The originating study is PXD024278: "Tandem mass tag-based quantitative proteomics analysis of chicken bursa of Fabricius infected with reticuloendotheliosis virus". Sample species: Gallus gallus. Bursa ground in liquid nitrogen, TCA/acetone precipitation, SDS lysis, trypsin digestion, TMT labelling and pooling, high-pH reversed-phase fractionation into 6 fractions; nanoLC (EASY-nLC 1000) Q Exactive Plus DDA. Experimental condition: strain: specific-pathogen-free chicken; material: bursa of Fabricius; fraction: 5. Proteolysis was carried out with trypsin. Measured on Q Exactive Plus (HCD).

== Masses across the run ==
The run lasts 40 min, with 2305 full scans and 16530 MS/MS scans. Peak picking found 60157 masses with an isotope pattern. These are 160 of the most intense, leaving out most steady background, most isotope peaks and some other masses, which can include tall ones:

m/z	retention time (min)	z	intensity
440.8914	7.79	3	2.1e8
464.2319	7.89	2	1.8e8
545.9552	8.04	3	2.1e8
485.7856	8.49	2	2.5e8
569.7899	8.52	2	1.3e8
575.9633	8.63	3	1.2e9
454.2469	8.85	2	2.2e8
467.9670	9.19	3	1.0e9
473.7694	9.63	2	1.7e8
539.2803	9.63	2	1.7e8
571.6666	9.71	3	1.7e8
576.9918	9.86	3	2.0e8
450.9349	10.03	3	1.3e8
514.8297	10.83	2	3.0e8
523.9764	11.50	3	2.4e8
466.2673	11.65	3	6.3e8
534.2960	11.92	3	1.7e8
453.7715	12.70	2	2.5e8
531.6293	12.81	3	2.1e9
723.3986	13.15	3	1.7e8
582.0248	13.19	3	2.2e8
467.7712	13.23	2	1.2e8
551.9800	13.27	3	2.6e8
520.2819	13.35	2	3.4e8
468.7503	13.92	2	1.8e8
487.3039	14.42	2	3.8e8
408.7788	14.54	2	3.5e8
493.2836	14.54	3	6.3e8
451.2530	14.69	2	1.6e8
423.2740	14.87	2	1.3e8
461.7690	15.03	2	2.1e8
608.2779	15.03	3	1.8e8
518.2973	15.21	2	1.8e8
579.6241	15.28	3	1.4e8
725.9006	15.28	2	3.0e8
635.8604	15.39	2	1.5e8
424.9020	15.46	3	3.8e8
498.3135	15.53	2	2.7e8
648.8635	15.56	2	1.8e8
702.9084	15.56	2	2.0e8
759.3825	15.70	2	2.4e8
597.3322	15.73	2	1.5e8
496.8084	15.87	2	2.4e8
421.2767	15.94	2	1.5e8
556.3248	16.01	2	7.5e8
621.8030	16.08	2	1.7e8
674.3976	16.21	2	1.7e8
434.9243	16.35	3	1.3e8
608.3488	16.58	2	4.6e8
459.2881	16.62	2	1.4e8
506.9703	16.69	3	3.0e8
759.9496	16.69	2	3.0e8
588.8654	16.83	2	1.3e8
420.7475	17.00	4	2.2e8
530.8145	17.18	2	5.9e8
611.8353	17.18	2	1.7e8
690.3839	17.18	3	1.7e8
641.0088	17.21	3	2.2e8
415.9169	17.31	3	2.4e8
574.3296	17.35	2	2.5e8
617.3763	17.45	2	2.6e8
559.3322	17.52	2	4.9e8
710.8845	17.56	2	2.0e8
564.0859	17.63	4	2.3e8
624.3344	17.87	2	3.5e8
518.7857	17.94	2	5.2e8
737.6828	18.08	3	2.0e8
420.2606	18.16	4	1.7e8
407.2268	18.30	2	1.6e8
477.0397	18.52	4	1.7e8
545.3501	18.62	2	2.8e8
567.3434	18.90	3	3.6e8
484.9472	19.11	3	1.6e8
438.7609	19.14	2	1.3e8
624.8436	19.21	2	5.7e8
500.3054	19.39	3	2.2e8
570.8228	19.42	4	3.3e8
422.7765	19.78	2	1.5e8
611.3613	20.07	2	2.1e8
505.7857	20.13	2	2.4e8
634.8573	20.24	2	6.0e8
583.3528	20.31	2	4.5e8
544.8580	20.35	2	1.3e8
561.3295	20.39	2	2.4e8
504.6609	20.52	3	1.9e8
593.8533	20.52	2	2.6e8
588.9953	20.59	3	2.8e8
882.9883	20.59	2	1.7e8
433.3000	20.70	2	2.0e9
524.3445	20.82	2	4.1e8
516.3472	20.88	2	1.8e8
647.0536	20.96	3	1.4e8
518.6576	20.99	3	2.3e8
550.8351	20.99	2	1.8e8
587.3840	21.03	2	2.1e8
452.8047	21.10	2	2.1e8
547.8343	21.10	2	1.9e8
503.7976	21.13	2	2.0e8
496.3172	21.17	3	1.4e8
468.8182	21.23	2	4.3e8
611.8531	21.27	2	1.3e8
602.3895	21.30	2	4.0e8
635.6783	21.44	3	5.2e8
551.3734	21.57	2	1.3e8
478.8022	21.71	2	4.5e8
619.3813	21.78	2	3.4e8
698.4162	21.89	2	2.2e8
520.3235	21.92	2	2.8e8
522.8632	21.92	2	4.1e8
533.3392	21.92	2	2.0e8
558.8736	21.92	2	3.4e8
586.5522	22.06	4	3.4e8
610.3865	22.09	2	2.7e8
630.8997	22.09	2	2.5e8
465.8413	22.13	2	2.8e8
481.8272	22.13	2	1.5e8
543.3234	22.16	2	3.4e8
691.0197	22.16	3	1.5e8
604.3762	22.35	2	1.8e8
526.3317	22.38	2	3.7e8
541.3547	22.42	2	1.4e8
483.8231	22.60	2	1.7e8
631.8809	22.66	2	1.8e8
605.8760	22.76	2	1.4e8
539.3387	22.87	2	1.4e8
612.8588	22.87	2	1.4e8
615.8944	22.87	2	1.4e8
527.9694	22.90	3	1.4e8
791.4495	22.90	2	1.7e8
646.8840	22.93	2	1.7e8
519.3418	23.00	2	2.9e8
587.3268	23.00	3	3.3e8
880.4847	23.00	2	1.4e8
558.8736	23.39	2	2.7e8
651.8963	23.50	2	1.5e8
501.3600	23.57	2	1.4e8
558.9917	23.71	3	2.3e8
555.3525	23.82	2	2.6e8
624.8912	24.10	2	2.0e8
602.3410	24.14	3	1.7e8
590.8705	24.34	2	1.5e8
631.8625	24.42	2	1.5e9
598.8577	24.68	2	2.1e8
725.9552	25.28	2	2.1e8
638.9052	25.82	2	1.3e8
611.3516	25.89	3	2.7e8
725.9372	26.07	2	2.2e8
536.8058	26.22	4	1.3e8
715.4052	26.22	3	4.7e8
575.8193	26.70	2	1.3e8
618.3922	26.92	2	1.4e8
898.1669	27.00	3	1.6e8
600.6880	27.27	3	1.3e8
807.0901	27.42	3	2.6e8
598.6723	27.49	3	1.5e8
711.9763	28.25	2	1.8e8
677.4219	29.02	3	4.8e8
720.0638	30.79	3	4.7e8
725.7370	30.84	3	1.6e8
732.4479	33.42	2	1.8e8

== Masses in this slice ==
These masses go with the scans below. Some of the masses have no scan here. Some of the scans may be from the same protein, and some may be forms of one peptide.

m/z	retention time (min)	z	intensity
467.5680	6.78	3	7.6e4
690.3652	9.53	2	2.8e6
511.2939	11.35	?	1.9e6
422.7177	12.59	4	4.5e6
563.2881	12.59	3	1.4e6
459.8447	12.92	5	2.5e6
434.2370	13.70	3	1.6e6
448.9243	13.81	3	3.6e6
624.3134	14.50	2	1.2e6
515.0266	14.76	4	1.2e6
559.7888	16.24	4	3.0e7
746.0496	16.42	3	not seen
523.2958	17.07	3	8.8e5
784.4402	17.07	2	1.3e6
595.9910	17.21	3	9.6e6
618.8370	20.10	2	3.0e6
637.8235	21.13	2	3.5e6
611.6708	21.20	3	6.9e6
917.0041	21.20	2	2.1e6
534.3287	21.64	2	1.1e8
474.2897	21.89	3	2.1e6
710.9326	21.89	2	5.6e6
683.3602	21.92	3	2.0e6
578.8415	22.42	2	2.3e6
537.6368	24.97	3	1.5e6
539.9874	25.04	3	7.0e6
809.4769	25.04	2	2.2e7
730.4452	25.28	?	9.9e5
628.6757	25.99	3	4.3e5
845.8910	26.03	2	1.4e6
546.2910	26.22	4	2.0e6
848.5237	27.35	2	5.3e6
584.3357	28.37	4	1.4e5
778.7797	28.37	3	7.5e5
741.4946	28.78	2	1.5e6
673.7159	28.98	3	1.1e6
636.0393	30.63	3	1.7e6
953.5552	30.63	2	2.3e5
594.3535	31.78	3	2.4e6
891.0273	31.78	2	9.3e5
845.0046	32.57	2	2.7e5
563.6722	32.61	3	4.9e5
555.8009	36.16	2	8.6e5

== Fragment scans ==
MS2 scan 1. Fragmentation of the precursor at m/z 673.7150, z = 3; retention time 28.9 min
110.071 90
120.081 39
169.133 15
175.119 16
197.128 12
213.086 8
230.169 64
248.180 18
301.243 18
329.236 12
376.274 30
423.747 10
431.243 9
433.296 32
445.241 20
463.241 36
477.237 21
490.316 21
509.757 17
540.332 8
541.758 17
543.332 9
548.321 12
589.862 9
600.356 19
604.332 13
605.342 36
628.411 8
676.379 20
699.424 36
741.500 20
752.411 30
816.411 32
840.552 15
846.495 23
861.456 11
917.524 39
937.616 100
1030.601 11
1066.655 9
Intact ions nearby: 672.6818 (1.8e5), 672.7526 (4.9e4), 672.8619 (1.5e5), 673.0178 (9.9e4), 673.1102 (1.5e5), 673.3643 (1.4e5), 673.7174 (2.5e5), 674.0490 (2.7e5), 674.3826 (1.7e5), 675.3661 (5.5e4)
Fragment ions:
376.27: y1
433.30: y2
548.32: y3
605.34: y4
676.38: y5
861.46: y7
600.36: b3
699.42: b4
846.50: b5
917.52: b6
1030.60: b7
120.08: imm F
230.17: cleaved tag
Peptide matches:
1. (+229.16)-IEQVFALQNAAGDGK(+229.16) | 99%
Protein: Histone-lysine N-methyltransferase NSD3 (WHSC1L1, A0A1D5PLB7)

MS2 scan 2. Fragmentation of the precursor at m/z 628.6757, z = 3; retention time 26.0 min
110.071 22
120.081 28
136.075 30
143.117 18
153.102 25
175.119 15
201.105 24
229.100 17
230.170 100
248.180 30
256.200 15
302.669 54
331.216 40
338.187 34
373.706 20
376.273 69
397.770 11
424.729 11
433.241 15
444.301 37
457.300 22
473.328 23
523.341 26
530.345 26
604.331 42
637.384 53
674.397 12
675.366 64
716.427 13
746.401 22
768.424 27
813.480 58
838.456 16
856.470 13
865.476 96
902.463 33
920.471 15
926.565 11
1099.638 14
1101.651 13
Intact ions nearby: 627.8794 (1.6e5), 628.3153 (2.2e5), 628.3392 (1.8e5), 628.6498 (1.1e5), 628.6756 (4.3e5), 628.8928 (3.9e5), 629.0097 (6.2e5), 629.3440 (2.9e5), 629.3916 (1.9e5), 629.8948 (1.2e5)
Fragment ions:
376.27: y1
523.34: y2
637.38: y3
768.42: y4
865.48: y5
433.24: y5++
604.33: b4
675.37: b5
746.40: b6
920.47: b8
424.73: y5-NH3++
856.47: b8-CH4SO
902.46: b8-H2O
201.11: int. PM-CO
229.10: int. PM
120.08: imm F
230.17: cleaved tag
Peptide matches:
1. (+229.16)-GIGM(+15.99)AASSVPMNFK(+229.16) | 99%
Protein: Tuftelin-interacting protein 11 (TFIP11, Q5ZII9)
Likely co-fragmented peptide: (+229.16)-TLPWGPK(+229.16), charge 2, m/z 628.89; its peaks: b2 444.30, y2 473.33, y3 530.35, y4 716.43, y5 813.48, y6 926.57

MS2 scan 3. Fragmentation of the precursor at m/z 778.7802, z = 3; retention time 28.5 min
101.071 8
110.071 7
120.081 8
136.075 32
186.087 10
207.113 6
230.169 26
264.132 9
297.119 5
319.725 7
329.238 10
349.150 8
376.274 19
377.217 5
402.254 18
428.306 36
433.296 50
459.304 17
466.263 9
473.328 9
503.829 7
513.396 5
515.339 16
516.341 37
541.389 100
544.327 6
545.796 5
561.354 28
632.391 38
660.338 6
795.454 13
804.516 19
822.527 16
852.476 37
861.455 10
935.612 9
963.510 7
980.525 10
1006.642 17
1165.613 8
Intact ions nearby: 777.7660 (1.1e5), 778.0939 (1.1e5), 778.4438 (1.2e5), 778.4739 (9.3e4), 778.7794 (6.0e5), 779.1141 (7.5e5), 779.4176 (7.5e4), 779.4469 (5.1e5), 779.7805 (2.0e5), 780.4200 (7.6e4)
Fragment ions:
376.27: y1
433.30: y2
561.35: y3
632.39: y4
795.45: y5
852.48: y6
980.53: y7
1165.61: y9
329.24: b1
428.31: b2
541.39: b3
822.53: b6
935.61: b7
1006.64: b8
544.33: y3-NH3
963.51: y7-NH3
804.52: b6-H2O
513.40: a3
186.09: int. GQ
349.15: int. YGQ
466.26: int. PPSLA
101.07: imm Q
136.08: imm Y
230.17: cleaved tag
Peptide matches:
1. (+229.16)-VVIPPSLAYGQQGYAQGK(+229.16) | 99%
Protein: peptidylprolyl isomerase (FKBP7, A0A8V1A0X8)

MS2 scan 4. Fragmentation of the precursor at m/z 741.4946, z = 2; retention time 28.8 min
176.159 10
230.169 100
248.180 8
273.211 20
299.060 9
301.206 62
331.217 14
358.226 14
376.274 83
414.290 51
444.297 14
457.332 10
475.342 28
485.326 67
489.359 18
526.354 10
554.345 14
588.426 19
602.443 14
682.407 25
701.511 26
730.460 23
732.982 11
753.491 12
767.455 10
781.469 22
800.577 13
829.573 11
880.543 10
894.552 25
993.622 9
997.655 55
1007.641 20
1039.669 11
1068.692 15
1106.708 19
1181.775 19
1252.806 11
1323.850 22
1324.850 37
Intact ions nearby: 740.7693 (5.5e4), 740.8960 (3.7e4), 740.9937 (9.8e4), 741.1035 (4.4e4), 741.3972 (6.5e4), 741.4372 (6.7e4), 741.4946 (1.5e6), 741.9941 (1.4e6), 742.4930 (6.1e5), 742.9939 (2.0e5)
Fragment ions:
376.27: y1
489.36: y2
602.44: y3
829.57: y6
997.66: y8
1068.69: y9
1181.78: y10
301.21: b1
414.29: b2
485.33: b3
767.46: b7
880.54: b8
993.62: b9
1106.71: b10
273.21: a1
457.33: a3
732.98: precursor-NH3++
230.17: cleaved tag
Peptide matches:
1. (+229.16)-ALAPAGGIILK(+229.16) | 98%
Protein: Ubiquitin carboxyl-terminal hydrolase 40 (USP40, A0A8V0Y882)
Likely co-fragmented peptide: (+229.16)-AGPVQVLIVK(+229.16), charge 2, m/z 741.49; its peaks: b2 358.23, y2 475.34, b4 554.35, y3 588.43, b5 682.41, y4 701.51, b6 781.47, y5 800.58, b7 894.55, b8 1007.64

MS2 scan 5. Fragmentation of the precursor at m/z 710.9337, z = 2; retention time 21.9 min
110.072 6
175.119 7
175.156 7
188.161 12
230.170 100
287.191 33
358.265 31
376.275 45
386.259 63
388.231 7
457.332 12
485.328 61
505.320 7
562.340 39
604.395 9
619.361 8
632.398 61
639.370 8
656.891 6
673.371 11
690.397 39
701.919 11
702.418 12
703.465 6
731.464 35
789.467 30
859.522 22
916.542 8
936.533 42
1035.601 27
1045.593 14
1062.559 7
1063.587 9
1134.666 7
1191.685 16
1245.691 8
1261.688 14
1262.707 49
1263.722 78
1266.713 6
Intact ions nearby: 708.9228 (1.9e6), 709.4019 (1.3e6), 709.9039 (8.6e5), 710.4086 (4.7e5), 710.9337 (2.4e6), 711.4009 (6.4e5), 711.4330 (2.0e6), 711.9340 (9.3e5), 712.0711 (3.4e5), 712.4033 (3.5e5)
Fragment ions:
376.28: y1
505.32: y2
562.34: y3
690.40: y4
789.47: y5
936.53: y6
1035.60: y7
1134.67: y8
287.19: b1
386.26: b2
485.33: b3
632.40: b4
731.46: b5
859.52: b6
916.54: b7
1045.59: b8
673.37: y4-NH3
358.27: a2
457.33: a3
703.47: a5
701.92: precursor-H2O++
702.42: precursor-NH3++
230.17: cleaved tag
Peptide matches:
1. (+229.16)-GVVFVQGEK(+229.16) | 99%
Protein: Tuftelin-interacting protein 11 (TFIP11, Q5ZII9)

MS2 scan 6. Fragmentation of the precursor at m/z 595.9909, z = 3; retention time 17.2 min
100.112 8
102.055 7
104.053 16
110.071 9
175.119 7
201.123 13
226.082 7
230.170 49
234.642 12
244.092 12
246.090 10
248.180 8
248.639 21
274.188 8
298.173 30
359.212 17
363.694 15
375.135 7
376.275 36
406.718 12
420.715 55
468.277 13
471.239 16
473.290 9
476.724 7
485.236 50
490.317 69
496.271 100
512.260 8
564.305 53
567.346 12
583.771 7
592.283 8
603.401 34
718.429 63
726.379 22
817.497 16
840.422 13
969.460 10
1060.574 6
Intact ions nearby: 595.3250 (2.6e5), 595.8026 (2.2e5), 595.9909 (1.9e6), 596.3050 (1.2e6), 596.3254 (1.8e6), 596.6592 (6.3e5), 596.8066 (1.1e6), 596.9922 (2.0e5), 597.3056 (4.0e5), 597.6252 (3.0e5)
Fragment ions:
376.28: y1
490.32: y2
603.40: y3
718.43: y4
817.50: y5
1060.57: y7
359.21: b1
496.27: b2
248.64: b2++
298.17: b3++
726.38: b4
363.69: b4++
840.42: b5
420.72: b5++
969.46: b6
485.24: b6++
592.28: b8++
473.29: y2-NH3
476.72: b6-NH3++
583.77: b8-NH3++
468.28: a2
567.35: a3
226.08: int. NE-H2O
244.09: int. NE
246.09: int. MN
375.14: int. MNE
102.06: imm E
104.05: imm M
110.07: imm H
230.17: cleaved tag
Peptide matches:
1. (+229.16)-EHVMNEVDINK(+229.16) | 99%
Protein: Nucleobindin 2 (NUCB2, A0A8V0ZSE1)

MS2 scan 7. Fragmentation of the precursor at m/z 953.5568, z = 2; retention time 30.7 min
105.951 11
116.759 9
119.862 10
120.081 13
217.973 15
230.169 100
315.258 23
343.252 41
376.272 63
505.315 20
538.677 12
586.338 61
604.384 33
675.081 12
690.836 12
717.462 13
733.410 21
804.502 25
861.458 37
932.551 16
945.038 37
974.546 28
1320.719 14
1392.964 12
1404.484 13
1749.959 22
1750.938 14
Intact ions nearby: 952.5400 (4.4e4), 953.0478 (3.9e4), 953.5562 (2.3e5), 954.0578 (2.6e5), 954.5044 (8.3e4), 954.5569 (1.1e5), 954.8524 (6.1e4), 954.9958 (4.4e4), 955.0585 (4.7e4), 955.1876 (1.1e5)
Fragment ions:
376.27: y1
505.32: y2
604.38: y3
717.46: y4
804.50: y5
932.55: y6
343.25: b1
586.34: b3
733.41: b4
861.46: b5
974.55: b6
315.26: a1
945.04: precursor-NH3++
120.08: imm F
230.17: cleaved tag
Peptide matches:
1. (+229.16)-IQDFQLQSIVEK(+229.16) | 99%
Protein: RNA helicase (IFIH1, A0A1D5P5I0)

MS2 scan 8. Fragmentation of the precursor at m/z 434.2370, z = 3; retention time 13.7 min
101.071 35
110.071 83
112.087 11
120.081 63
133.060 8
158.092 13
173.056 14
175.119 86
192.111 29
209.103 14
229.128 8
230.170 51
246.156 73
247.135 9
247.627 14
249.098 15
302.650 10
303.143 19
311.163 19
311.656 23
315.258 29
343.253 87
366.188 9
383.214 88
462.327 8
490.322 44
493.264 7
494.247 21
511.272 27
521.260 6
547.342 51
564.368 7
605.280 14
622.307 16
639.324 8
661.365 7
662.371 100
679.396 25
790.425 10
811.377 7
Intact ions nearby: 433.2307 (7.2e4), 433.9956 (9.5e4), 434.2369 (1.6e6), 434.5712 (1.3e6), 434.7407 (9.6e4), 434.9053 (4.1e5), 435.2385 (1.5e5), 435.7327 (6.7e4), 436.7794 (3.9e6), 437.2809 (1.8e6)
Fragment ions:
175.12: y1
246.16: y2
383.21: y3
192.11: y3++
511.27: y4
639.32: y5
811.38: y7
343.25: b1
490.32: b2
547.34: b3
662.37: b4
790.43: b5
158.09: y1-NH3
229.13: y2-NH3
366.19: y3-NH3
493.26: y4-H2O
494.25: y4-NH3
247.63: y4-NH3++
622.31: y5-NH3
311.66: y5-NH3++
315.26: a1
462.33: a2
173.06: int. GN(+0.98)
209.10: int. HA
101.07: imm Q
110.07: imm H
112.09: imm R-NH3
120.08: imm F
230.17: cleaved tag
Peptide matches:
1. (+229.16)-LFGN(+0.98)QQHAR | 99%
Protein: Glutathione reductase (GSR, A0A8V0Y3H0)

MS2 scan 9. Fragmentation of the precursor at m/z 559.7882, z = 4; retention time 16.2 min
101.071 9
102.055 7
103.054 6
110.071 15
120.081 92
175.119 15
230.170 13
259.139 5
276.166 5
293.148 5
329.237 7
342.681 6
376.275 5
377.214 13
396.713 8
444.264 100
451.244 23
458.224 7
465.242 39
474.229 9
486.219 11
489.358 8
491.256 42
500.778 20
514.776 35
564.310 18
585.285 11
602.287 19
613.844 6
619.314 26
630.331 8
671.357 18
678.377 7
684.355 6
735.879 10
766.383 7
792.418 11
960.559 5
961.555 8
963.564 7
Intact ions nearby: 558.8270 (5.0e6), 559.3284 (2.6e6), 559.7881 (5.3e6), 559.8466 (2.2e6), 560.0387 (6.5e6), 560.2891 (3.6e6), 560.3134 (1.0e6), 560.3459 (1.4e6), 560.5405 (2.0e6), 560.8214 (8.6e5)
Fragment ions:
175.12: y1
276.17: y2
377.21: y3
491.26: y4
619.31: y5
766.38: y6
329.24: b1
444.26: b2
678.38: b4
792.42: b5
396.71: b5++
465.24: b6++
514.78: b7++
564.31: b8++
613.84: b9++
671.36: b10++
735.88: b11++
259.14: y2-NH3
474.23: y4-NH3
602.29: y5-NH3
486.22: int. PHNH
585.29: int. PHNHV
684.36: int. PHNHVV
101.07: imm Q
102.06: imm E
110.07: imm H
120.08: imm F
230.17: cleaved tag
Peptide matches:
1. (+229.16)-VDPHNHVVVDEFQNTTR | 99%
Protein: Glutathione reductase (GSR, A0A8V0Y3H0)

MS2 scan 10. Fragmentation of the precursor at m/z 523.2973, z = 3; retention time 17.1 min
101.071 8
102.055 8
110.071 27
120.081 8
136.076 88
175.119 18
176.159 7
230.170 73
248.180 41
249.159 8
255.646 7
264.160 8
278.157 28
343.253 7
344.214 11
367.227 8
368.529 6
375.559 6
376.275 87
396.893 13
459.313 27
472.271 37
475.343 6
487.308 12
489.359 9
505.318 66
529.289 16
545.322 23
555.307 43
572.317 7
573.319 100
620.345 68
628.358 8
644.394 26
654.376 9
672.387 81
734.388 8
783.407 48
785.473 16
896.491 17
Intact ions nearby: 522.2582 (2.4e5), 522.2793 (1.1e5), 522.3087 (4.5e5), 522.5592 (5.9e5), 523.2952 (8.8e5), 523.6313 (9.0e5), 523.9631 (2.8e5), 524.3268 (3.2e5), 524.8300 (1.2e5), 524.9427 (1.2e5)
Fragment ions:
376.28: y1
505.32: y2
620.35: y3
783.41: y4
896.49: y5
344.21: b2
472.27: b3
573.32: b4
672.39: b5
785.47: b6
487.31: y2-H2O
555.31: b4-H2O
654.38: b5-H2O
545.32: a4
644.39: a5
101.07: imm Q
102.06: imm E
136.08: imm Y
230.17: cleaved tag
Peptide matches:
1. (+229.16)-GGQTVIYDEK(+229.16) | 99%
Protein: Serine incorporator 5 (SERINC5, A0A8V0Y579)

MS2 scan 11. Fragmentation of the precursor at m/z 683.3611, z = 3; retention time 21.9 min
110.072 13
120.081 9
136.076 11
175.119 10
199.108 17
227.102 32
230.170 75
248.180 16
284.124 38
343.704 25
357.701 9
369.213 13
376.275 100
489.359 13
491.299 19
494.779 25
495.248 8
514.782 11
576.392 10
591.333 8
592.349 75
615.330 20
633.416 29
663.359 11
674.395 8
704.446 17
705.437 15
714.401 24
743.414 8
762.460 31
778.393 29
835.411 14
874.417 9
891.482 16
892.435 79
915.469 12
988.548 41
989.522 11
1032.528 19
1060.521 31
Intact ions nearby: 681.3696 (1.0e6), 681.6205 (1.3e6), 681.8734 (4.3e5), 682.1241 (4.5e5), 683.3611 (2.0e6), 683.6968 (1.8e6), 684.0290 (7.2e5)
Fragment ions:
376.28: y1
491.30: y2
592.35: y3
705.44: y4
762.46: y5
891.48: y6
988.55: y7
494.78: y7++
663.36: b4
778.39: b5
835.41: b6
892.44: b7
1060.52: b9
874.42: b7-H2O
1032.53: a9
199.11: int. PE-CO
227.10: int. PE
284.12: int. PEG
120.08: imm F
230.17: cleaved tag
Peptide matches:
1. (+229.16)-FNTAN(+0.98)GGPAPEGITDK(+229.16) | 98%
Protein: Phosphoglucomutase-1 (Q2UZR2)

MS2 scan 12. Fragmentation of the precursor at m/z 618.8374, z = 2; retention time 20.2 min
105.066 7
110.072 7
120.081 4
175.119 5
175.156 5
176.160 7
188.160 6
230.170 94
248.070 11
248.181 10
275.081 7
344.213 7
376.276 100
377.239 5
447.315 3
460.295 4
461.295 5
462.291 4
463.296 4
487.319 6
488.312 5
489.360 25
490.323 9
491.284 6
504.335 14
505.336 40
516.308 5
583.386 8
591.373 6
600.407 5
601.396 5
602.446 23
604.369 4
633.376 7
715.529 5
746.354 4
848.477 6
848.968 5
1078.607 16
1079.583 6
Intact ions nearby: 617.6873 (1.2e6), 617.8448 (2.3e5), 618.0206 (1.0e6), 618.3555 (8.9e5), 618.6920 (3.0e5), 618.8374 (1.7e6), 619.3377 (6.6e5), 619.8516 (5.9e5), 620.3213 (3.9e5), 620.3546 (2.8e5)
Fragment ions: none
Peptide matches: unknown

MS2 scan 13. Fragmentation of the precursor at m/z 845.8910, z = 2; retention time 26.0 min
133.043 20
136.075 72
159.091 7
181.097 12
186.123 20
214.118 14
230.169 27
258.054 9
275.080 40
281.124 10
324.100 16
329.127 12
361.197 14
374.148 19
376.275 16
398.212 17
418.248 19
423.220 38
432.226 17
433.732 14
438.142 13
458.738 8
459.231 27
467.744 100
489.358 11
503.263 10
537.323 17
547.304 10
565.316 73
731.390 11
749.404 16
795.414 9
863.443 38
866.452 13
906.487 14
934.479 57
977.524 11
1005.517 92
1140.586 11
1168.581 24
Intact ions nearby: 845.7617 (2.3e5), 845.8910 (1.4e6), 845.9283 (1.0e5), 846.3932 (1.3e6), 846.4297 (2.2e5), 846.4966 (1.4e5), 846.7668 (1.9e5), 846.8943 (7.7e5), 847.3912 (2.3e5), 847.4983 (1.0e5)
Fragment ions:
418.25: b2
565.32: b3
749.40: b5
863.44: b6
934.48: b7
1005.52: b8
1168.58: b9
547.30: b3-H2O
731.39: b5-H2O
537.32: a3
906.49: a7
977.52: a8
1140.59: a9
186.12: int. NV-CO
214.12: int. NV
275.08: int. C(+57.02)N
324.10: int. YC(+57.02)
374.15: int. C(+57.02)NV
438.14: int. YC(+57.02)N
133.04: imm C(cam)
136.08: imm Y
230.17: cleaved tag
Peptide matches:
1. (+229.16)-TSFPSNAAYC(+57.02)NVM | 99%
Protein: Ribonuclease homolog (P30374)

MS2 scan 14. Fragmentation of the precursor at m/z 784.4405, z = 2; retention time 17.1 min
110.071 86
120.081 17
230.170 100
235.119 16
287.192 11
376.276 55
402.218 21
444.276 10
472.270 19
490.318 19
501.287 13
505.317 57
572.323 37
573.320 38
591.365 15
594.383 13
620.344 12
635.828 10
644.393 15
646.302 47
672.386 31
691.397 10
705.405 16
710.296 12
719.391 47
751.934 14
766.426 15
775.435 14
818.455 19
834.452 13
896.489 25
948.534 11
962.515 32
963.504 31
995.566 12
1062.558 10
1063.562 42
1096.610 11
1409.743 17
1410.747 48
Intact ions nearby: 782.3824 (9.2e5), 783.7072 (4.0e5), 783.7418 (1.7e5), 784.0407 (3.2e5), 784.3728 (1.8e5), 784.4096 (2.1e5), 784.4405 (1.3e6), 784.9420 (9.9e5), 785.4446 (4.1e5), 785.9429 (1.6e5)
Same neutral mass as scan 10, at another charge and at about the same time. Shared peaks include that scan's b3, b4, b5, y1, y2, y3 and y5.
Fragment ions:
376.28: y1
505.32: y2
620.34: y3
896.49: y5
995.57: y6
1096.61: y7
287.19: b1
472.27: b3
573.32: b4
672.39: b5
948.53: b7
1063.56: b8
444.28: a3
644.39: a5
775.44: precursor-H2O++
230.17: cleaved tag
Peptide matches:
1. (+229.16)-GGQTVIYDEK(+229.16) | 99%
Protein: Serine incorporator 5 (SERINC5, A0A8V0Y579)

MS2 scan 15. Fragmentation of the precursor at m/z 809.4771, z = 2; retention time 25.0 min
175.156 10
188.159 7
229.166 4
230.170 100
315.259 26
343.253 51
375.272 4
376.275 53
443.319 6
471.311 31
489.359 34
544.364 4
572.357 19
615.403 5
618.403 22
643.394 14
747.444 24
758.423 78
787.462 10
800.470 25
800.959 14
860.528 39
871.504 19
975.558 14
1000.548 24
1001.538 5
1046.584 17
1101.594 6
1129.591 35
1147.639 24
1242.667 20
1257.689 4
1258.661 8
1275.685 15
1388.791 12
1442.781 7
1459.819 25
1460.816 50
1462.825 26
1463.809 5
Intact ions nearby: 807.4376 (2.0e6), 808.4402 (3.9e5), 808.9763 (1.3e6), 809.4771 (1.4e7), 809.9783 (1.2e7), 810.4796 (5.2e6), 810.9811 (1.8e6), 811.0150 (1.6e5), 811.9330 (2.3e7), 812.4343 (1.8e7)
Fragment ions:
376.28: y1
489.36: y2
618.40: y3
747.44: y4
860.53: y5
975.56: y6
1046.58: y7
1147.64: y8
1275.69: y9
343.25: b1
471.31: b2
572.36: b3
643.39: b4
758.42: b5
871.50: b6
1000.55: b7
1129.59: b8
1242.67: b9
1257.69: y9-H2O
1258.66: y9-NH3
315.26: a1
443.32: a2
544.36: a3
615.40: a4
1101.59: a8
800.47: precursor-H2O++
800.96: precursor-NH3++
230.17: cleaved tag
Peptide matches:
1. (+229.16)-LQTADIEEIK(+229.16) | 99%
Protein: Nucleobindin 2 (NUCB2, A0A8V0ZSE1)

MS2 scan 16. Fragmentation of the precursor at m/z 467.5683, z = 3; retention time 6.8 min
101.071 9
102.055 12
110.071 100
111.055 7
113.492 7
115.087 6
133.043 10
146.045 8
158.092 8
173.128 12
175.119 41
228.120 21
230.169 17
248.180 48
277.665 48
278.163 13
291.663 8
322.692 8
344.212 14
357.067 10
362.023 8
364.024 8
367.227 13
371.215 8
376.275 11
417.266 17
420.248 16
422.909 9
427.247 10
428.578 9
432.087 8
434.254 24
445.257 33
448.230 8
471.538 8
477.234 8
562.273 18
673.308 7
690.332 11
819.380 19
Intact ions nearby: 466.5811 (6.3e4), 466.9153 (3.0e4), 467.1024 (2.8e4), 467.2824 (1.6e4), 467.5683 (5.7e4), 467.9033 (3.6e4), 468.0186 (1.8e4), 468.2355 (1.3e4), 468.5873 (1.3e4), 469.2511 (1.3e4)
Fragment ions:
175.12: y1
448.23: y3
562.27: y4
690.33: y5
819.38: y6
344.21: b1
445.26: b2
291.66: b3++
477.23: b6++
158.09: y1-NH3
673.31: y5-NH3
427.25: b2-H2O
417.27: a2
101.07: imm Q
102.06: imm E
110.07: imm H
133.04: imm C(cam)
230.17: cleaved tag
Peptide matches:
1. (+229.16)-NTHEQNC(+57.02)LR | 99%
Protein: RING-type E3 ubiquitin transferase (RNF168, A0A8V1A2A1)

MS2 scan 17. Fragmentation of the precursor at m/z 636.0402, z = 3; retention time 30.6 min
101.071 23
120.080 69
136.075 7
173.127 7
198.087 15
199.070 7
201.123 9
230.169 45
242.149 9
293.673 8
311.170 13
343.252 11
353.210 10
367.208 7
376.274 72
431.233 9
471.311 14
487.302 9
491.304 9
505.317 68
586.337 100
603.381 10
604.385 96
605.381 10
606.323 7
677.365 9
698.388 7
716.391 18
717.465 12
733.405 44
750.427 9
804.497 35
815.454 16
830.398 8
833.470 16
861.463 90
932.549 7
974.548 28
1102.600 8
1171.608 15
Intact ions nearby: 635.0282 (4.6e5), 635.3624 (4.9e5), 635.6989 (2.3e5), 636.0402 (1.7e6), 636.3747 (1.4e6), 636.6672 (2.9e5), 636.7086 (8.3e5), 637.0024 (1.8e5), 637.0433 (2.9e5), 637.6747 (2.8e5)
Same neutral mass as scan 7, in a different charge state and at about the same time. The peaks in common include that scan's b5, b6, y1, y2, y3, y4, y5 and y6.
Fragment ions:
376.27: y1
505.32: y2
604.39: y3
717.47: y4
804.50: y5
932.55: y6
343.25: b1
471.31: b2
586.34: b3
733.41: b4
861.46: b5
974.55: b6
1102.60: b7
487.30: y2-H2O
833.47: a5
173.13: int. SI-CO
201.12: int. SI
242.15: int. QL
101.07: imm Q
120.08: imm F
230.17: cleaved tag
Peptide matches:
1. (+229.16)-IQDFQLQSIVEK(+229.16) | 99%
Protein: RNA helicase (IFIH1, A0A1D5P5I0)

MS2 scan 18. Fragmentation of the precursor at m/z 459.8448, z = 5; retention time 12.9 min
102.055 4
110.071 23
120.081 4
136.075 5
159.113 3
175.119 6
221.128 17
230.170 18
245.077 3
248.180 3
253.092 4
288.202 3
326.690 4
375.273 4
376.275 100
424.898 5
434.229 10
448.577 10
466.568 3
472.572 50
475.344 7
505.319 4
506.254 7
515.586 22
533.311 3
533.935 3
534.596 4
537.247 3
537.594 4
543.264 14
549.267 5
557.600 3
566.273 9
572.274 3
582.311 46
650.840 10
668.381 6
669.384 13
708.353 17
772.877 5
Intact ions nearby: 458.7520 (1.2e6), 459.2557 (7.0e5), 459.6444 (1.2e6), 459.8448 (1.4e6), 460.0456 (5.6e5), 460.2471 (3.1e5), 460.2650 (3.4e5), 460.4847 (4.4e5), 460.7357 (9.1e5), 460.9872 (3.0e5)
Fragment ions: none
Peptide matches: none found

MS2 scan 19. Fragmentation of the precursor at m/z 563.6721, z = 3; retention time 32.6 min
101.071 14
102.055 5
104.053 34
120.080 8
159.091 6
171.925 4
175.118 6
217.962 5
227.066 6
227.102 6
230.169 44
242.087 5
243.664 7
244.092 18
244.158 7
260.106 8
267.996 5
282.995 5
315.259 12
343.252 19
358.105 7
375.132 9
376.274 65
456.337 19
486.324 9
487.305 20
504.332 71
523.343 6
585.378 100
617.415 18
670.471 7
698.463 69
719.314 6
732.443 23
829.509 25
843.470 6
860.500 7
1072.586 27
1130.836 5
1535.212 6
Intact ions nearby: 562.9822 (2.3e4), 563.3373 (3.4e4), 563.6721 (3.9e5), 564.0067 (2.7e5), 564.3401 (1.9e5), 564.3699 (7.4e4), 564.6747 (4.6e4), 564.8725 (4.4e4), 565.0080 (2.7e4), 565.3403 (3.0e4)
Fragment ions:
376.27: y1
504.33: y2
617.42: y3
732.44: y4
860.50: y5
343.25: b1
456.34: b2
585.38: b3
698.46: b4
829.51: b5
1072.59: b7
486.32: y2-H2O
487.31: y2-NH3
244.16: y2-NH3++
843.47: y5-NH3
315.26: a1
670.47: a4
244.09: int. QD
260.11: int. MQ
375.13: int. MQD
101.07: imm Q
102.06: imm E
104.05: imm M
230.17: cleaved tag
Peptide matches:
1. (+229.16)-IIEIMQDIQK(+229.16) | 99%
Protein: RNA helicase (IFIH1, A0A1D5P5I0)

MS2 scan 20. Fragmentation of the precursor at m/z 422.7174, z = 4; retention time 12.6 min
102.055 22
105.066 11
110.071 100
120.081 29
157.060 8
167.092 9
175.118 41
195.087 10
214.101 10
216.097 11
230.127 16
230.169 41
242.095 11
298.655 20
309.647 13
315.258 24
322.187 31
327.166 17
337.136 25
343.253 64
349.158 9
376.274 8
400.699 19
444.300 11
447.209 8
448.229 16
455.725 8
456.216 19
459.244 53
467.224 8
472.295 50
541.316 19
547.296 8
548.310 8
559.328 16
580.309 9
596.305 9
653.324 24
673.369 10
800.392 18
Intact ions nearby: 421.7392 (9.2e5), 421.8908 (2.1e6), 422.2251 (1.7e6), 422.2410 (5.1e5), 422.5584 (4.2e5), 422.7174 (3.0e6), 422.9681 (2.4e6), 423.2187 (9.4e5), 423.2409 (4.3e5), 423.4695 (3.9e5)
Fragment ions:
175.12: y1
322.19: y2
459.24: y3
230.13: y3++
596.31: y4
298.66: y4++
653.32: y5
327.17: y5++
800.39: y6
400.70: y6++
343.25: b1
472.30: b2
559.33: b3
673.37: b4
456.22: y7-NH3++
541.32: b3-H2O
315.26: a1
444.30: a2
167.09: int. GH-CO
195.09: int. GH
216.10: int. SQ
102.06: imm E
110.07: imm H
120.08: imm F
230.17: cleaved tag
Peptide matches:
1. (+229.16)-LESNSQFGHHFR | 99%
Protein: DNA mismatch repair protein (MSH2, A0A8V0Z2L4)

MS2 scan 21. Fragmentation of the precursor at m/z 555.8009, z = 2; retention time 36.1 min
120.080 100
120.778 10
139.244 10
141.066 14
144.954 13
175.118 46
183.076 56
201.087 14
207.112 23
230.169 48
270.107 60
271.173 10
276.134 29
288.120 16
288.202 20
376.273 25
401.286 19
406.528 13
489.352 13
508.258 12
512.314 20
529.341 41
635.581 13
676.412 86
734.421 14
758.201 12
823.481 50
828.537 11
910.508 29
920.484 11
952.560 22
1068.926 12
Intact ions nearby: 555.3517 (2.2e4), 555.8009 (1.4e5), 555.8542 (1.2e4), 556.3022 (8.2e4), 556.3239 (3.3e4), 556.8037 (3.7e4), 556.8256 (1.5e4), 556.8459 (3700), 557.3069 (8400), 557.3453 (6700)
Fragment ions:
175.12: y1
288.20: y2
401.29: y3
529.34: y4
676.41: y5
823.48: y6
910.51: y7
201.09: b2
288.12: b3
271.17: y2-NH3
512.31: y4-NH3
183.08: b2-H2O
270.11: b3-H2O
276.13: int. FQ
120.08: imm F
Peptide matches:
1. (+42.01)-SASFFQLLR | 99%
Protein: Chromosome 10 open reading frame, human C15orf48 (C10H15ORF48, A0A8V0YYX0)

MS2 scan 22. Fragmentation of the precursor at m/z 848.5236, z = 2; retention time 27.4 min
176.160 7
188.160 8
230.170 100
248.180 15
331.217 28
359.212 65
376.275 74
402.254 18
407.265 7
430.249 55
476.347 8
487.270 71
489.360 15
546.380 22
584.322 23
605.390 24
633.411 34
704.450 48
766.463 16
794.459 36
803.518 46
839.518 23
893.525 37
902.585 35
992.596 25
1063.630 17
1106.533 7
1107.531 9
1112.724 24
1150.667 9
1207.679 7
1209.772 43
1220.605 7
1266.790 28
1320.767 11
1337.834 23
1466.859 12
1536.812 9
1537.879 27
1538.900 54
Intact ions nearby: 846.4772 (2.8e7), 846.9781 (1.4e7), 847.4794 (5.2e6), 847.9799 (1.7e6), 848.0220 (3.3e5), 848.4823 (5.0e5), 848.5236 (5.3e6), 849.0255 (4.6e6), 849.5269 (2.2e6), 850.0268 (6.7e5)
Fragment ions:
376.28: y1
489.36: y2
546.38: y3
633.41: y4
1063.63: b6
1150.67: b7
1207.68: b8
1320.77: b9
839.52: precursor-H2O++
230.17: cleaved tag
Peptide matches:
1. (+229.16)-GK(+229.16)GTFNSGLK(+229.16) | 65%
Protein: Succinate--CoA ligase [GDP-forming] subunit beta, mitochondrial (SUCLG2, Q5ZL37), if the peptide is right

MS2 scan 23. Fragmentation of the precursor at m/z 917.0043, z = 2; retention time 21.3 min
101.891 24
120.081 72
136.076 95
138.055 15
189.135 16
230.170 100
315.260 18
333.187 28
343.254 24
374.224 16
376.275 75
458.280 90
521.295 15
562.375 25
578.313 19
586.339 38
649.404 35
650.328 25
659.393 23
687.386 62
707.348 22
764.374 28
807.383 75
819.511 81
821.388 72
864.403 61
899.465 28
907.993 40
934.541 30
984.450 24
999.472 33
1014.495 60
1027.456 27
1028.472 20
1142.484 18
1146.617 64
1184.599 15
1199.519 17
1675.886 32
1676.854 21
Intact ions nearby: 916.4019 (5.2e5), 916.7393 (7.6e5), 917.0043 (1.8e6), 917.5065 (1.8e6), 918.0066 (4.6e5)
Fragment ions:
376.28: y1
562.38: y3
649.40: y4
819.51: y6
934.54: y7
1146.62: y9
343.25: b1
458.28: b2
586.34: b3
687.39: b4
899.47: b6
1014.50: b7
1184.60: b9
315.26: a1
659.39: a4
907.99: precursor-H2O++
230.17: cleaved tag
Peptide matches:
1. (+229.16)-LN(+0.98)QTPDDGISSVK(+229.16) | 99%
Protein: Mitotic checkpoint protein BUB3 (BUB3, A0A1L1RRQ2)

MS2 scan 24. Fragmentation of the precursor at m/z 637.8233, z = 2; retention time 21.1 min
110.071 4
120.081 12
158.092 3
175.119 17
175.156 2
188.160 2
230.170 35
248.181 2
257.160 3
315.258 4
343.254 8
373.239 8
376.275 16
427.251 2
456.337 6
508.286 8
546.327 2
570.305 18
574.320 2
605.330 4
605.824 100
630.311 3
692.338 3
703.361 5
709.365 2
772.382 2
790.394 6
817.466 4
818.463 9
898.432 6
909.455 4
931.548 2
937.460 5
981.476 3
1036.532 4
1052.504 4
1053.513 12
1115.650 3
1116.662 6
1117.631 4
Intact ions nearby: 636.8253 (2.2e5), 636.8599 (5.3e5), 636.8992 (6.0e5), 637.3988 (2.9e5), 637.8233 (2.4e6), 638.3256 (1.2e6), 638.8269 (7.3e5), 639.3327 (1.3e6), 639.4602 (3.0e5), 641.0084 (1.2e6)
Fragment ions:
175.12: y1
508.29: y4
898.43: y7
158.09: y1-NH3
257.16: y2-NH3
427.25: b2-CH4SO
574.32: b3-CH4SO
703.36: b4-CH4SO
790.39: b5-CH4SO
937.46: b6-CH4SO
1036.53: b7-CH4SO
605.82: precursor-CH4SO++
120.08: imm F
230.17: cleaved tag
Peptide matches:
1. (+229.16)-M(+15.99)NFESFVR | 90%
Protein: DNA mismatch repair protein (MSH2, A0A8V0Z2L4)

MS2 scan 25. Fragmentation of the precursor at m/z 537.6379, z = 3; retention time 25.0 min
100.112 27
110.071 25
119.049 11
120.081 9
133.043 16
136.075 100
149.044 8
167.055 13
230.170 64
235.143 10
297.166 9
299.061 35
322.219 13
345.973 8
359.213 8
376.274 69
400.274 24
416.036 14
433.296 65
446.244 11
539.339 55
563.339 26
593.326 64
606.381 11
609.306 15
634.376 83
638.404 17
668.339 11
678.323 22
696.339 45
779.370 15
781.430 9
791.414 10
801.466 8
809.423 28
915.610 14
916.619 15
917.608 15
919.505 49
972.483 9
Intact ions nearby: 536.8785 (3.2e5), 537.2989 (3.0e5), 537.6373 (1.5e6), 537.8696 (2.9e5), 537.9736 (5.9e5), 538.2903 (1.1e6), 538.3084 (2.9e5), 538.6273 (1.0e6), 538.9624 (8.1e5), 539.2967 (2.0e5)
Fragment ions:
376.27: y1
433.30: y2
593.33: y3
297.17: y3++
400.27: b2
563.34: b3
634.38: b4
919.51: b7
606.38: a4
133.04: imm C(cam)
136.08: imm Y
230.17: cleaved tag
Peptide matches:
1. (+229.16)-GIYAIGDVC(+57.02)GK(+229.16) | 95%
Protein: Glutathione reductase (GSR, A0A8V0Y3H0)
Likely co-fragmented peptide: (+229.16)-ESYSIYVYK(+229.16), charge 3, m/z 537.30; its peaks: b2 446.24, y2 539.34, b3 609.31, y3 638.40, b4 696.34, y4 801.47, b5 809.42, b6 972.48

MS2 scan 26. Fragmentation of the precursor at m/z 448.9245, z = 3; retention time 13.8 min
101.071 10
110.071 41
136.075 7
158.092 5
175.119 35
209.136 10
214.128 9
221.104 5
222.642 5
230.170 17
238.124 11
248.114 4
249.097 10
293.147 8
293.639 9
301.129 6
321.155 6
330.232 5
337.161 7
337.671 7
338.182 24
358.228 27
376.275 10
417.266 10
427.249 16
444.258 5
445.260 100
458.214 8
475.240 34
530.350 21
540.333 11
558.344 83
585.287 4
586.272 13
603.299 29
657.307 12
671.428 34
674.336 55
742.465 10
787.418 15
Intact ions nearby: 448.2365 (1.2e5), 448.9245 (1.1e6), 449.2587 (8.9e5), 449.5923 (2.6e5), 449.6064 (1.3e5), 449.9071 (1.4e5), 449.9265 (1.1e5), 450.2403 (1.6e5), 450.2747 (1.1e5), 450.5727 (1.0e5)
Fragment ions:
175.12: y1
338.18: y2
475.24: y3
238.12: y3++
603.30: y4
674.34: y5
337.67: y5++
787.42: y6
358.23: b1
445.26: b2
558.34: b3
671.43: b4
742.47: b5
158.09: y1-NH3
321.16: y2-NH3
458.21: y3-NH3
585.29: y4-H2O
586.27: y4-NH3
293.64: y4-NH3++
657.31: y5-NH3
427.25: b2-H2O
540.33: b3-H2O
330.23: a1
417.27: a2
530.35: a3
301.13: int. HY
337.16: int. AQH
101.07: imm Q
110.07: imm H
136.08: imm Y
230.17: cleaved tag
Peptide matches:
1. (+229.16)-QSLLAQHYR | 99%
Protein: UDP-N-acetylglucosamine pyrophosphorylase 1 like 1 (UAP1L1, A0A8V1AFW1)

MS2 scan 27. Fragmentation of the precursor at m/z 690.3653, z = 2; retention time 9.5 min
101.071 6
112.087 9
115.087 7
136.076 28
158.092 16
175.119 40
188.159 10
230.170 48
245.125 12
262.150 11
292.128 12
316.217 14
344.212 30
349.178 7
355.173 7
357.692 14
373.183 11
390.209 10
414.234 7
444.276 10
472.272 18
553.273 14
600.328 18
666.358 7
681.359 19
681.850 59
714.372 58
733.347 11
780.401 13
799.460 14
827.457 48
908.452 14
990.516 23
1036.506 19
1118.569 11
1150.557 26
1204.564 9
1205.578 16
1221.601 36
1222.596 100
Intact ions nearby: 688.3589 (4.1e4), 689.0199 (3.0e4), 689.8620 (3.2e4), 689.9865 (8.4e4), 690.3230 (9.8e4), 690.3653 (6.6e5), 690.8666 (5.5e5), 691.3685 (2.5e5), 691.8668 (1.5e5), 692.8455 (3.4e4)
Fragment ions:
175.12: y1
262.15: y2
390.21: y3
553.27: y4
666.36: y5
780.40: y6
908.45: y7
1036.51: y8
344.21: b1
472.27: b2
600.33: b3
714.37: b4
827.46: b5
990.52: b6
1118.57: b7
158.09: y1-NH3
245.13: y2-NH3
373.18: y3-NH3
316.22: a1
444.28: a2
799.46: a5
681.36: precursor-H2O++
681.85: precursor-NH3++
292.13: int. YQ
101.07: imm Q
112.09: imm R-NH3
136.08: imm Y
230.17: cleaved tag
Peptide matches:
1. (+229.16)-NQQNIYQSR | 99%
Protein: PDZ binding kinase (PBK, F1NGQ3)

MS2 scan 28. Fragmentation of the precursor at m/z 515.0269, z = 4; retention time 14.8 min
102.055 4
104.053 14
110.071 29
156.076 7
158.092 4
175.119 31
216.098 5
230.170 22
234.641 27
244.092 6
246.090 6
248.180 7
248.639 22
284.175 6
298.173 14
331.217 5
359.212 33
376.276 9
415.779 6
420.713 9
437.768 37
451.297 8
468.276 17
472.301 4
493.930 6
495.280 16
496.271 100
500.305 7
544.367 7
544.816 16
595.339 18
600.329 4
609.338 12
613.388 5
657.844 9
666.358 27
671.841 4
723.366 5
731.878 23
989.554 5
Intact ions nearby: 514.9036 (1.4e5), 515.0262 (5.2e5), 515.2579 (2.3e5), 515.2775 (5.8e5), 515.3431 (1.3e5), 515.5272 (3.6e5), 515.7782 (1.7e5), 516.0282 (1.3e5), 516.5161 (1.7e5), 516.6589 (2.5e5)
Compared with scan 6, this peptide measures about 271.13 Da heavier. The peaks in common include that scan's b1, b2, b2++, b3++ and b5++. Moved by the same mass: scan 6's y4 to 989.55 (y6 here).
Fragment ions:
175.12: y1
437.77: y5++
989.55: y6
495.28: y6++
544.82: y7++
609.34: y8++
666.36: y9++
731.88: y10++
359.21: b1
496.27: b2
248.64: b2++
595.34: b3
298.17: b3++
420.71: b5++
158.09: y1-NH3
600.33: y8-H2O++
657.84: y9-NH3++
723.37: y10-NH3++
331.22: a1
468.28: a2
216.10: int. NE-CO
244.09: int. NE
246.09: int. MN
102.06: imm E
104.05: imm M
110.07: imm H
230.17: cleaved tag
Peptide matches:
1. (+229.16)-EHVMNEVDINK(+229.16)DR | 99%
Protein: Nucleobindin 2 (NUCB2, A0A8V0ZSE1)

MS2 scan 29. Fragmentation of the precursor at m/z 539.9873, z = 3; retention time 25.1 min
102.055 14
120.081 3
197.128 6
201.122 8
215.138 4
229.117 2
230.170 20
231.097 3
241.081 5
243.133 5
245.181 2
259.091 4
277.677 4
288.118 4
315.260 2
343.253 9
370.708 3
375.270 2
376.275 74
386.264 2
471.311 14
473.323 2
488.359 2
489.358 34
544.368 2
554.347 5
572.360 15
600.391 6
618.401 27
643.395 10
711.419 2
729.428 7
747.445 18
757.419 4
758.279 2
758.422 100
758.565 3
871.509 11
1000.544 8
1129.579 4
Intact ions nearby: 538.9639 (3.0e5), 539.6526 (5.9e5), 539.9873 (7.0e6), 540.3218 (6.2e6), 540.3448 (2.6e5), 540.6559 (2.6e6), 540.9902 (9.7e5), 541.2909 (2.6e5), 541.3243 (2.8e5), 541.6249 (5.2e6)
The same neutral mass as scan 15, at another charge and at about the same time. The peaks in common include scan 15's b5, b6, b7, b8, y1, y2, y3 and y4.
Fragment ions:
376.28: y1
489.36: y2
245.18: y2++
618.40: y3
747.45: y4
343.25: b1
471.31: b2
572.36: b3
643.40: b4
758.42: b5
871.51: b6
1000.54: b7
1129.58: b8
600.39: y3-H2O
729.43: y4-H2O
554.35: b3-H2O
315.26: a1
544.37: a3
201.12: int. DI-CO
215.14: int. IE-CO
229.12: int. DI
231.10: int. EE-CO
241.08: int. EE-H2O
243.13: int. IE
259.09: int. EE
288.12: int. TAD
102.06: imm E
230.17: cleaved tag
Peptide matches:
1. (+229.16)-LQTADIEEIK(+229.16) | 99%
Protein: Nucleobindin 2 (NUCB2, A0A8V0ZSE1)

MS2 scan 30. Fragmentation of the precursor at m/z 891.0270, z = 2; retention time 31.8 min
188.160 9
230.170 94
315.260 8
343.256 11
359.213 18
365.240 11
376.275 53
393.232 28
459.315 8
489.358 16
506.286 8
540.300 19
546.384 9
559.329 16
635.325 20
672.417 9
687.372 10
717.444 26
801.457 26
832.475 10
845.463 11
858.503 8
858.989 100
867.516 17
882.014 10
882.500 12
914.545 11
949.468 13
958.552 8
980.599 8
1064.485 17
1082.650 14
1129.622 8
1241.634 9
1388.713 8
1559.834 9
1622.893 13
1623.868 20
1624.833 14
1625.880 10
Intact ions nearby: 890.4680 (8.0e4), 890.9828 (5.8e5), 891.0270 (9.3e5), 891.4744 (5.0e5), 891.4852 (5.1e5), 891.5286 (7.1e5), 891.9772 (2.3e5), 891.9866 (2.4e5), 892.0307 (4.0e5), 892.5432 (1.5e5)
Fragment ions:
376.28: y1
489.36: y2
867.52: y5
980.60: y6
343.26: b1
559.33: b3
672.42: b4
801.46: b5
914.55: b6
1129.62: b8
315.26: a1
882.01: precursor-H2O++
882.50: precursor-NH3++
230.17: cleaved tag
Peptide matches:
1. (+229.16)-LSELEISQYLK(+229.16) | 99%
Protein: peptidylprolyl isomerase (FKBP7, A0A8V1A0X8)

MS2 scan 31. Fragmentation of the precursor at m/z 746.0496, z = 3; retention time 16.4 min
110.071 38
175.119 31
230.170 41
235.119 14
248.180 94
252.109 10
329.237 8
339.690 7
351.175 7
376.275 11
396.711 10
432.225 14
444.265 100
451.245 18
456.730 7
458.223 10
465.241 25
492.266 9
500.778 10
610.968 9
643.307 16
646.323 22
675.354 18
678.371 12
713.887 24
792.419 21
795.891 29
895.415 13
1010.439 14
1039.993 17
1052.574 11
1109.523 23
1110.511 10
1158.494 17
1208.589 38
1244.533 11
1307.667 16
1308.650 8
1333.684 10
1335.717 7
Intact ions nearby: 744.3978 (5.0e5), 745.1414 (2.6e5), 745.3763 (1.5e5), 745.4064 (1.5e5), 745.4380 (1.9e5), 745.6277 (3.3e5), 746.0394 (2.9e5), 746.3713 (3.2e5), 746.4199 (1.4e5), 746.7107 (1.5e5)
The same neutral mass as scan 9, at another charge and at about the same time. Shared peaks include that scan's b1, b2, b4, b5, b5++, b6++ and y1.
Fragment ions:
175.12: y1
895.42: y7
1010.44: y8
1109.52: y9
1208.59: y10
1307.67: y11
329.24: b1
444.27: b2
678.37: b4
339.69: b4++
792.42: b5
396.71: b5++
465.24: b6++
456.73: b6-NH3++
235.12: int. PH
252.11: int. HN
351.18: int. NHV
110.07: imm H
230.17: cleaved tag
Peptide matches:
1. (+229.16)-VDPHNHVVVDEFQNTTR | 99%
Protein: Glutathione reductase (GSR, A0A8V0Y3H0)

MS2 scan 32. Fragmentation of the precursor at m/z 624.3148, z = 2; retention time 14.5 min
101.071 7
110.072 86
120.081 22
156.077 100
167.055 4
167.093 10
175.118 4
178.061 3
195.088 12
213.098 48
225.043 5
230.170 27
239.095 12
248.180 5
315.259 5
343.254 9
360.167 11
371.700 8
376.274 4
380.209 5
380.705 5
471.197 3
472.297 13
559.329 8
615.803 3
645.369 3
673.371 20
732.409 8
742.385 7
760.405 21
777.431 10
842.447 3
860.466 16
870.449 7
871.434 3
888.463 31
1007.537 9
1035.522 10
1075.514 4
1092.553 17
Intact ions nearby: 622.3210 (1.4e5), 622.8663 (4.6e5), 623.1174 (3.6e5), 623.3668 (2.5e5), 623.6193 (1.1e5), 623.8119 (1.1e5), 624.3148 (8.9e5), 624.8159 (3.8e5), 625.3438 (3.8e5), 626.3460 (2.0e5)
Relative to scan 20, the neutral mass is about 440.23 Da lighter. Shared peaks include scan 20's b1, b2, b3 and b4. Shifted by that mass: that scan's y4 to 156.08 (y1 here), y5 to 213.10 (y2 here), y6 to 360.17 (y3 here).
Fragment ions:
156.08: y1
213.10: y2
360.17: y3
343.25: b1
472.30: b2
559.33: b3
673.37: b4
760.41: b5
888.46: b6
1035.52: b7
1092.55: b8
195.09: y2-H2O
471.20: y4-NH3
870.45: b6-H2O
871.43: b6-NH3
315.26: a1
732.41: a5
860.47: a6
1007.54: a7
615.80: precursor-NH3++
101.07: imm Q
110.07: imm H
120.08: imm F
230.17: cleaved tag
Peptide matches:
1. (+229.16)-LESNSQFGH | 99%
Protein: DNA mismatch repair protein (MSH2, A0A8V0Z2L4)

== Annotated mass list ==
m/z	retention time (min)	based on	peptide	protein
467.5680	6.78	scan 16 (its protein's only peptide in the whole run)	(+229.16)-NTHEQNC(+57.02)LR	RNF168 (rests on one peptide)
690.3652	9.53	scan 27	(+229.16)-NQQNIYQSR	PBK
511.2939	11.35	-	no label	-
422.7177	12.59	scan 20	(+229.16)-LESNSQFGHHFR	MSH2
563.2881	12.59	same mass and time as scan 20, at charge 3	(+229.16)-LESNSQFGHHFR	MSH2
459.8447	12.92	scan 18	no label	-
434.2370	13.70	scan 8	(+229.16)-LFGN(+0.98)QQHAR	GSR
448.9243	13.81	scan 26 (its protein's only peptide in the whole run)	(+229.16)-QSLLAQHYR	UAP1L1 (rests on one peptide)
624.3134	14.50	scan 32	(+229.16)-LESNSQFGH	MSH2
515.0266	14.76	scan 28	(+229.16)-EHVMNEVDINK(+229.16)DR	NUCB2
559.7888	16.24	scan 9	(+229.16)-VDPHNHVVVDEFQNTTR	GSR
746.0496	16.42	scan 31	(+229.16)-VDPHNHVVVDEFQNTTR	GSR
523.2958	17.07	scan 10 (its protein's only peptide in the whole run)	(+229.16)-GGQTVIYDEK(+229.16)	SERINC5 (rests on one peptide)
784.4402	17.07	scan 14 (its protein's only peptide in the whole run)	(+229.16)-GGQTVIYDEK(+229.16)	SERINC5 (rests on one peptide)
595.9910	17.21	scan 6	(+229.16)-EHVMNEVDINK(+229.16)	NUCB2
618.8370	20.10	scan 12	no label	-
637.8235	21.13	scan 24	(+229.16)-M(+15.99)NFESFVR	MSH2
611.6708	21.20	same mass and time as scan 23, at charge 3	(+229.16)-LN(+0.98)QTPDDGISSVK(+229.16)	BUB3
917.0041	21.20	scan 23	(+229.16)-LN(+0.98)QTPDDGISSVK(+229.16)	BUB3
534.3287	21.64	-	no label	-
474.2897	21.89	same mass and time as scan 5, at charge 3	(+229.16)-GVVFVQGEK(+229.16)	TFIP11
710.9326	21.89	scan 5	(+229.16)-GVVFVQGEK(+229.16)	TFIP11
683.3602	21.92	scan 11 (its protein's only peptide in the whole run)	(+229.16)-FNTAN(+0.98)GGPAPEGITDK(+229.16)	Phosphoglucomutase-1 (Q2UZR2) (rests on one peptide)
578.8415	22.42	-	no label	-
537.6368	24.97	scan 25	(+229.16)-GIYAIGDVC(+57.02)GK(+229.16)	GSR
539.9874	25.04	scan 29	(+229.16)-LQTADIEEIK(+229.16)	NUCB2
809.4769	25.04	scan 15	(+229.16)-LQTADIEEIK(+229.16)	NUCB2
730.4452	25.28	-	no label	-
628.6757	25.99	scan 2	(+229.16)-GIGM(+15.99)AASSVPMNFK(+229.16)	TFIP11
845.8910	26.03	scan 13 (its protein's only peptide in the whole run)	(+229.16)-TSFPSNAAYC(+57.02)NVM	Ribonuclease homolog (P30374) (rests on one peptide)
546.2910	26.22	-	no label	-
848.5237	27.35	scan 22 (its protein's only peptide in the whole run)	(+229.16)-GK(+229.16)GTFNSGLK(+229.16) (uncertain)	SUCLG2, if the peptide is right (rests on one peptide)
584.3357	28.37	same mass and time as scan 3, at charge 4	(+229.16)-VVIPPSLAYGQQGYAQGK(+229.16)	FKBP7
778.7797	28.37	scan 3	(+229.16)-VVIPPSLAYGQQGYAQGK(+229.16)	FKBP7
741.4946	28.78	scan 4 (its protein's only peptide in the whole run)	(+229.16)-ALAPAGGIILK(+229.16)	USP40 (rests on one peptide)
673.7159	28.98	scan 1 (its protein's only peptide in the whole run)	(+229.16)-IEQVFALQNAAGDGK(+229.16)	WHSC1L1 (rests on one peptide)
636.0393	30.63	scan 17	(+229.16)-IQDFQLQSIVEK(+229.16)	IFIH1
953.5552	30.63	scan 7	(+229.16)-IQDFQLQSIVEK(+229.16)	IFIH1
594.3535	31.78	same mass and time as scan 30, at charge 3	(+229.16)-LSELEISQYLK(+229.16)	FKBP7
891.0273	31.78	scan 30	(+229.16)-LSELEISQYLK(+229.16)	FKBP7
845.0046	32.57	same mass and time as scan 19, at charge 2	(+229.16)-IIEIMQDIQK(+229.16)	IFIH1
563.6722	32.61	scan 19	(+229.16)-IIEIMQDIQK(+229.16)	IFIH1
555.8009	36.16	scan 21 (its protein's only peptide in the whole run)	(+42.01)-SASFFQLLR	C10H15ORF48 (rests on one peptide)

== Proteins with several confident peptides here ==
- Scans 2 and 5: 2 peptides of Tuftelin-interacting protein 11 (TFIP11, Q5ZII9). These scans cover residues 751-764 and 804-812 of its 827 residues.
- Scans 3 and 30: 2 peptides of peptidylprolyl isomerase (FKBP7, A0A8V1A0X8). These scans cover residues 144-161 and 198-208 of its 255 residues.
- Scans 6, 15, 28 and 29: 3 peptides of Nucleobindin 2 (NUCB2, A0A8V0ZSE1). These scans cover residues 78-87 and 302-314 of its 458 residues.
- Scans 7, 17 and 19: 2 peptides of RNA helicase (IFIH1, A0A1D5P5I0). These scans cover residues 647-656 and 948-959 of its 1102 residues.
- Scans 8, 9, 25 and 31: 3 peptides of Glutathione reductase (GSR, A0A8V0Y3H0). These scans cover residues 293-309, 311-321 and 339-347 of its 464 residues.
- Scans 20, 24 and 32: 3 peptides of DNA mismatch repair protein (MSH2, A0A8V0Z2L4). These scans cover residues 78-85 and 508-519 of its 928 residues.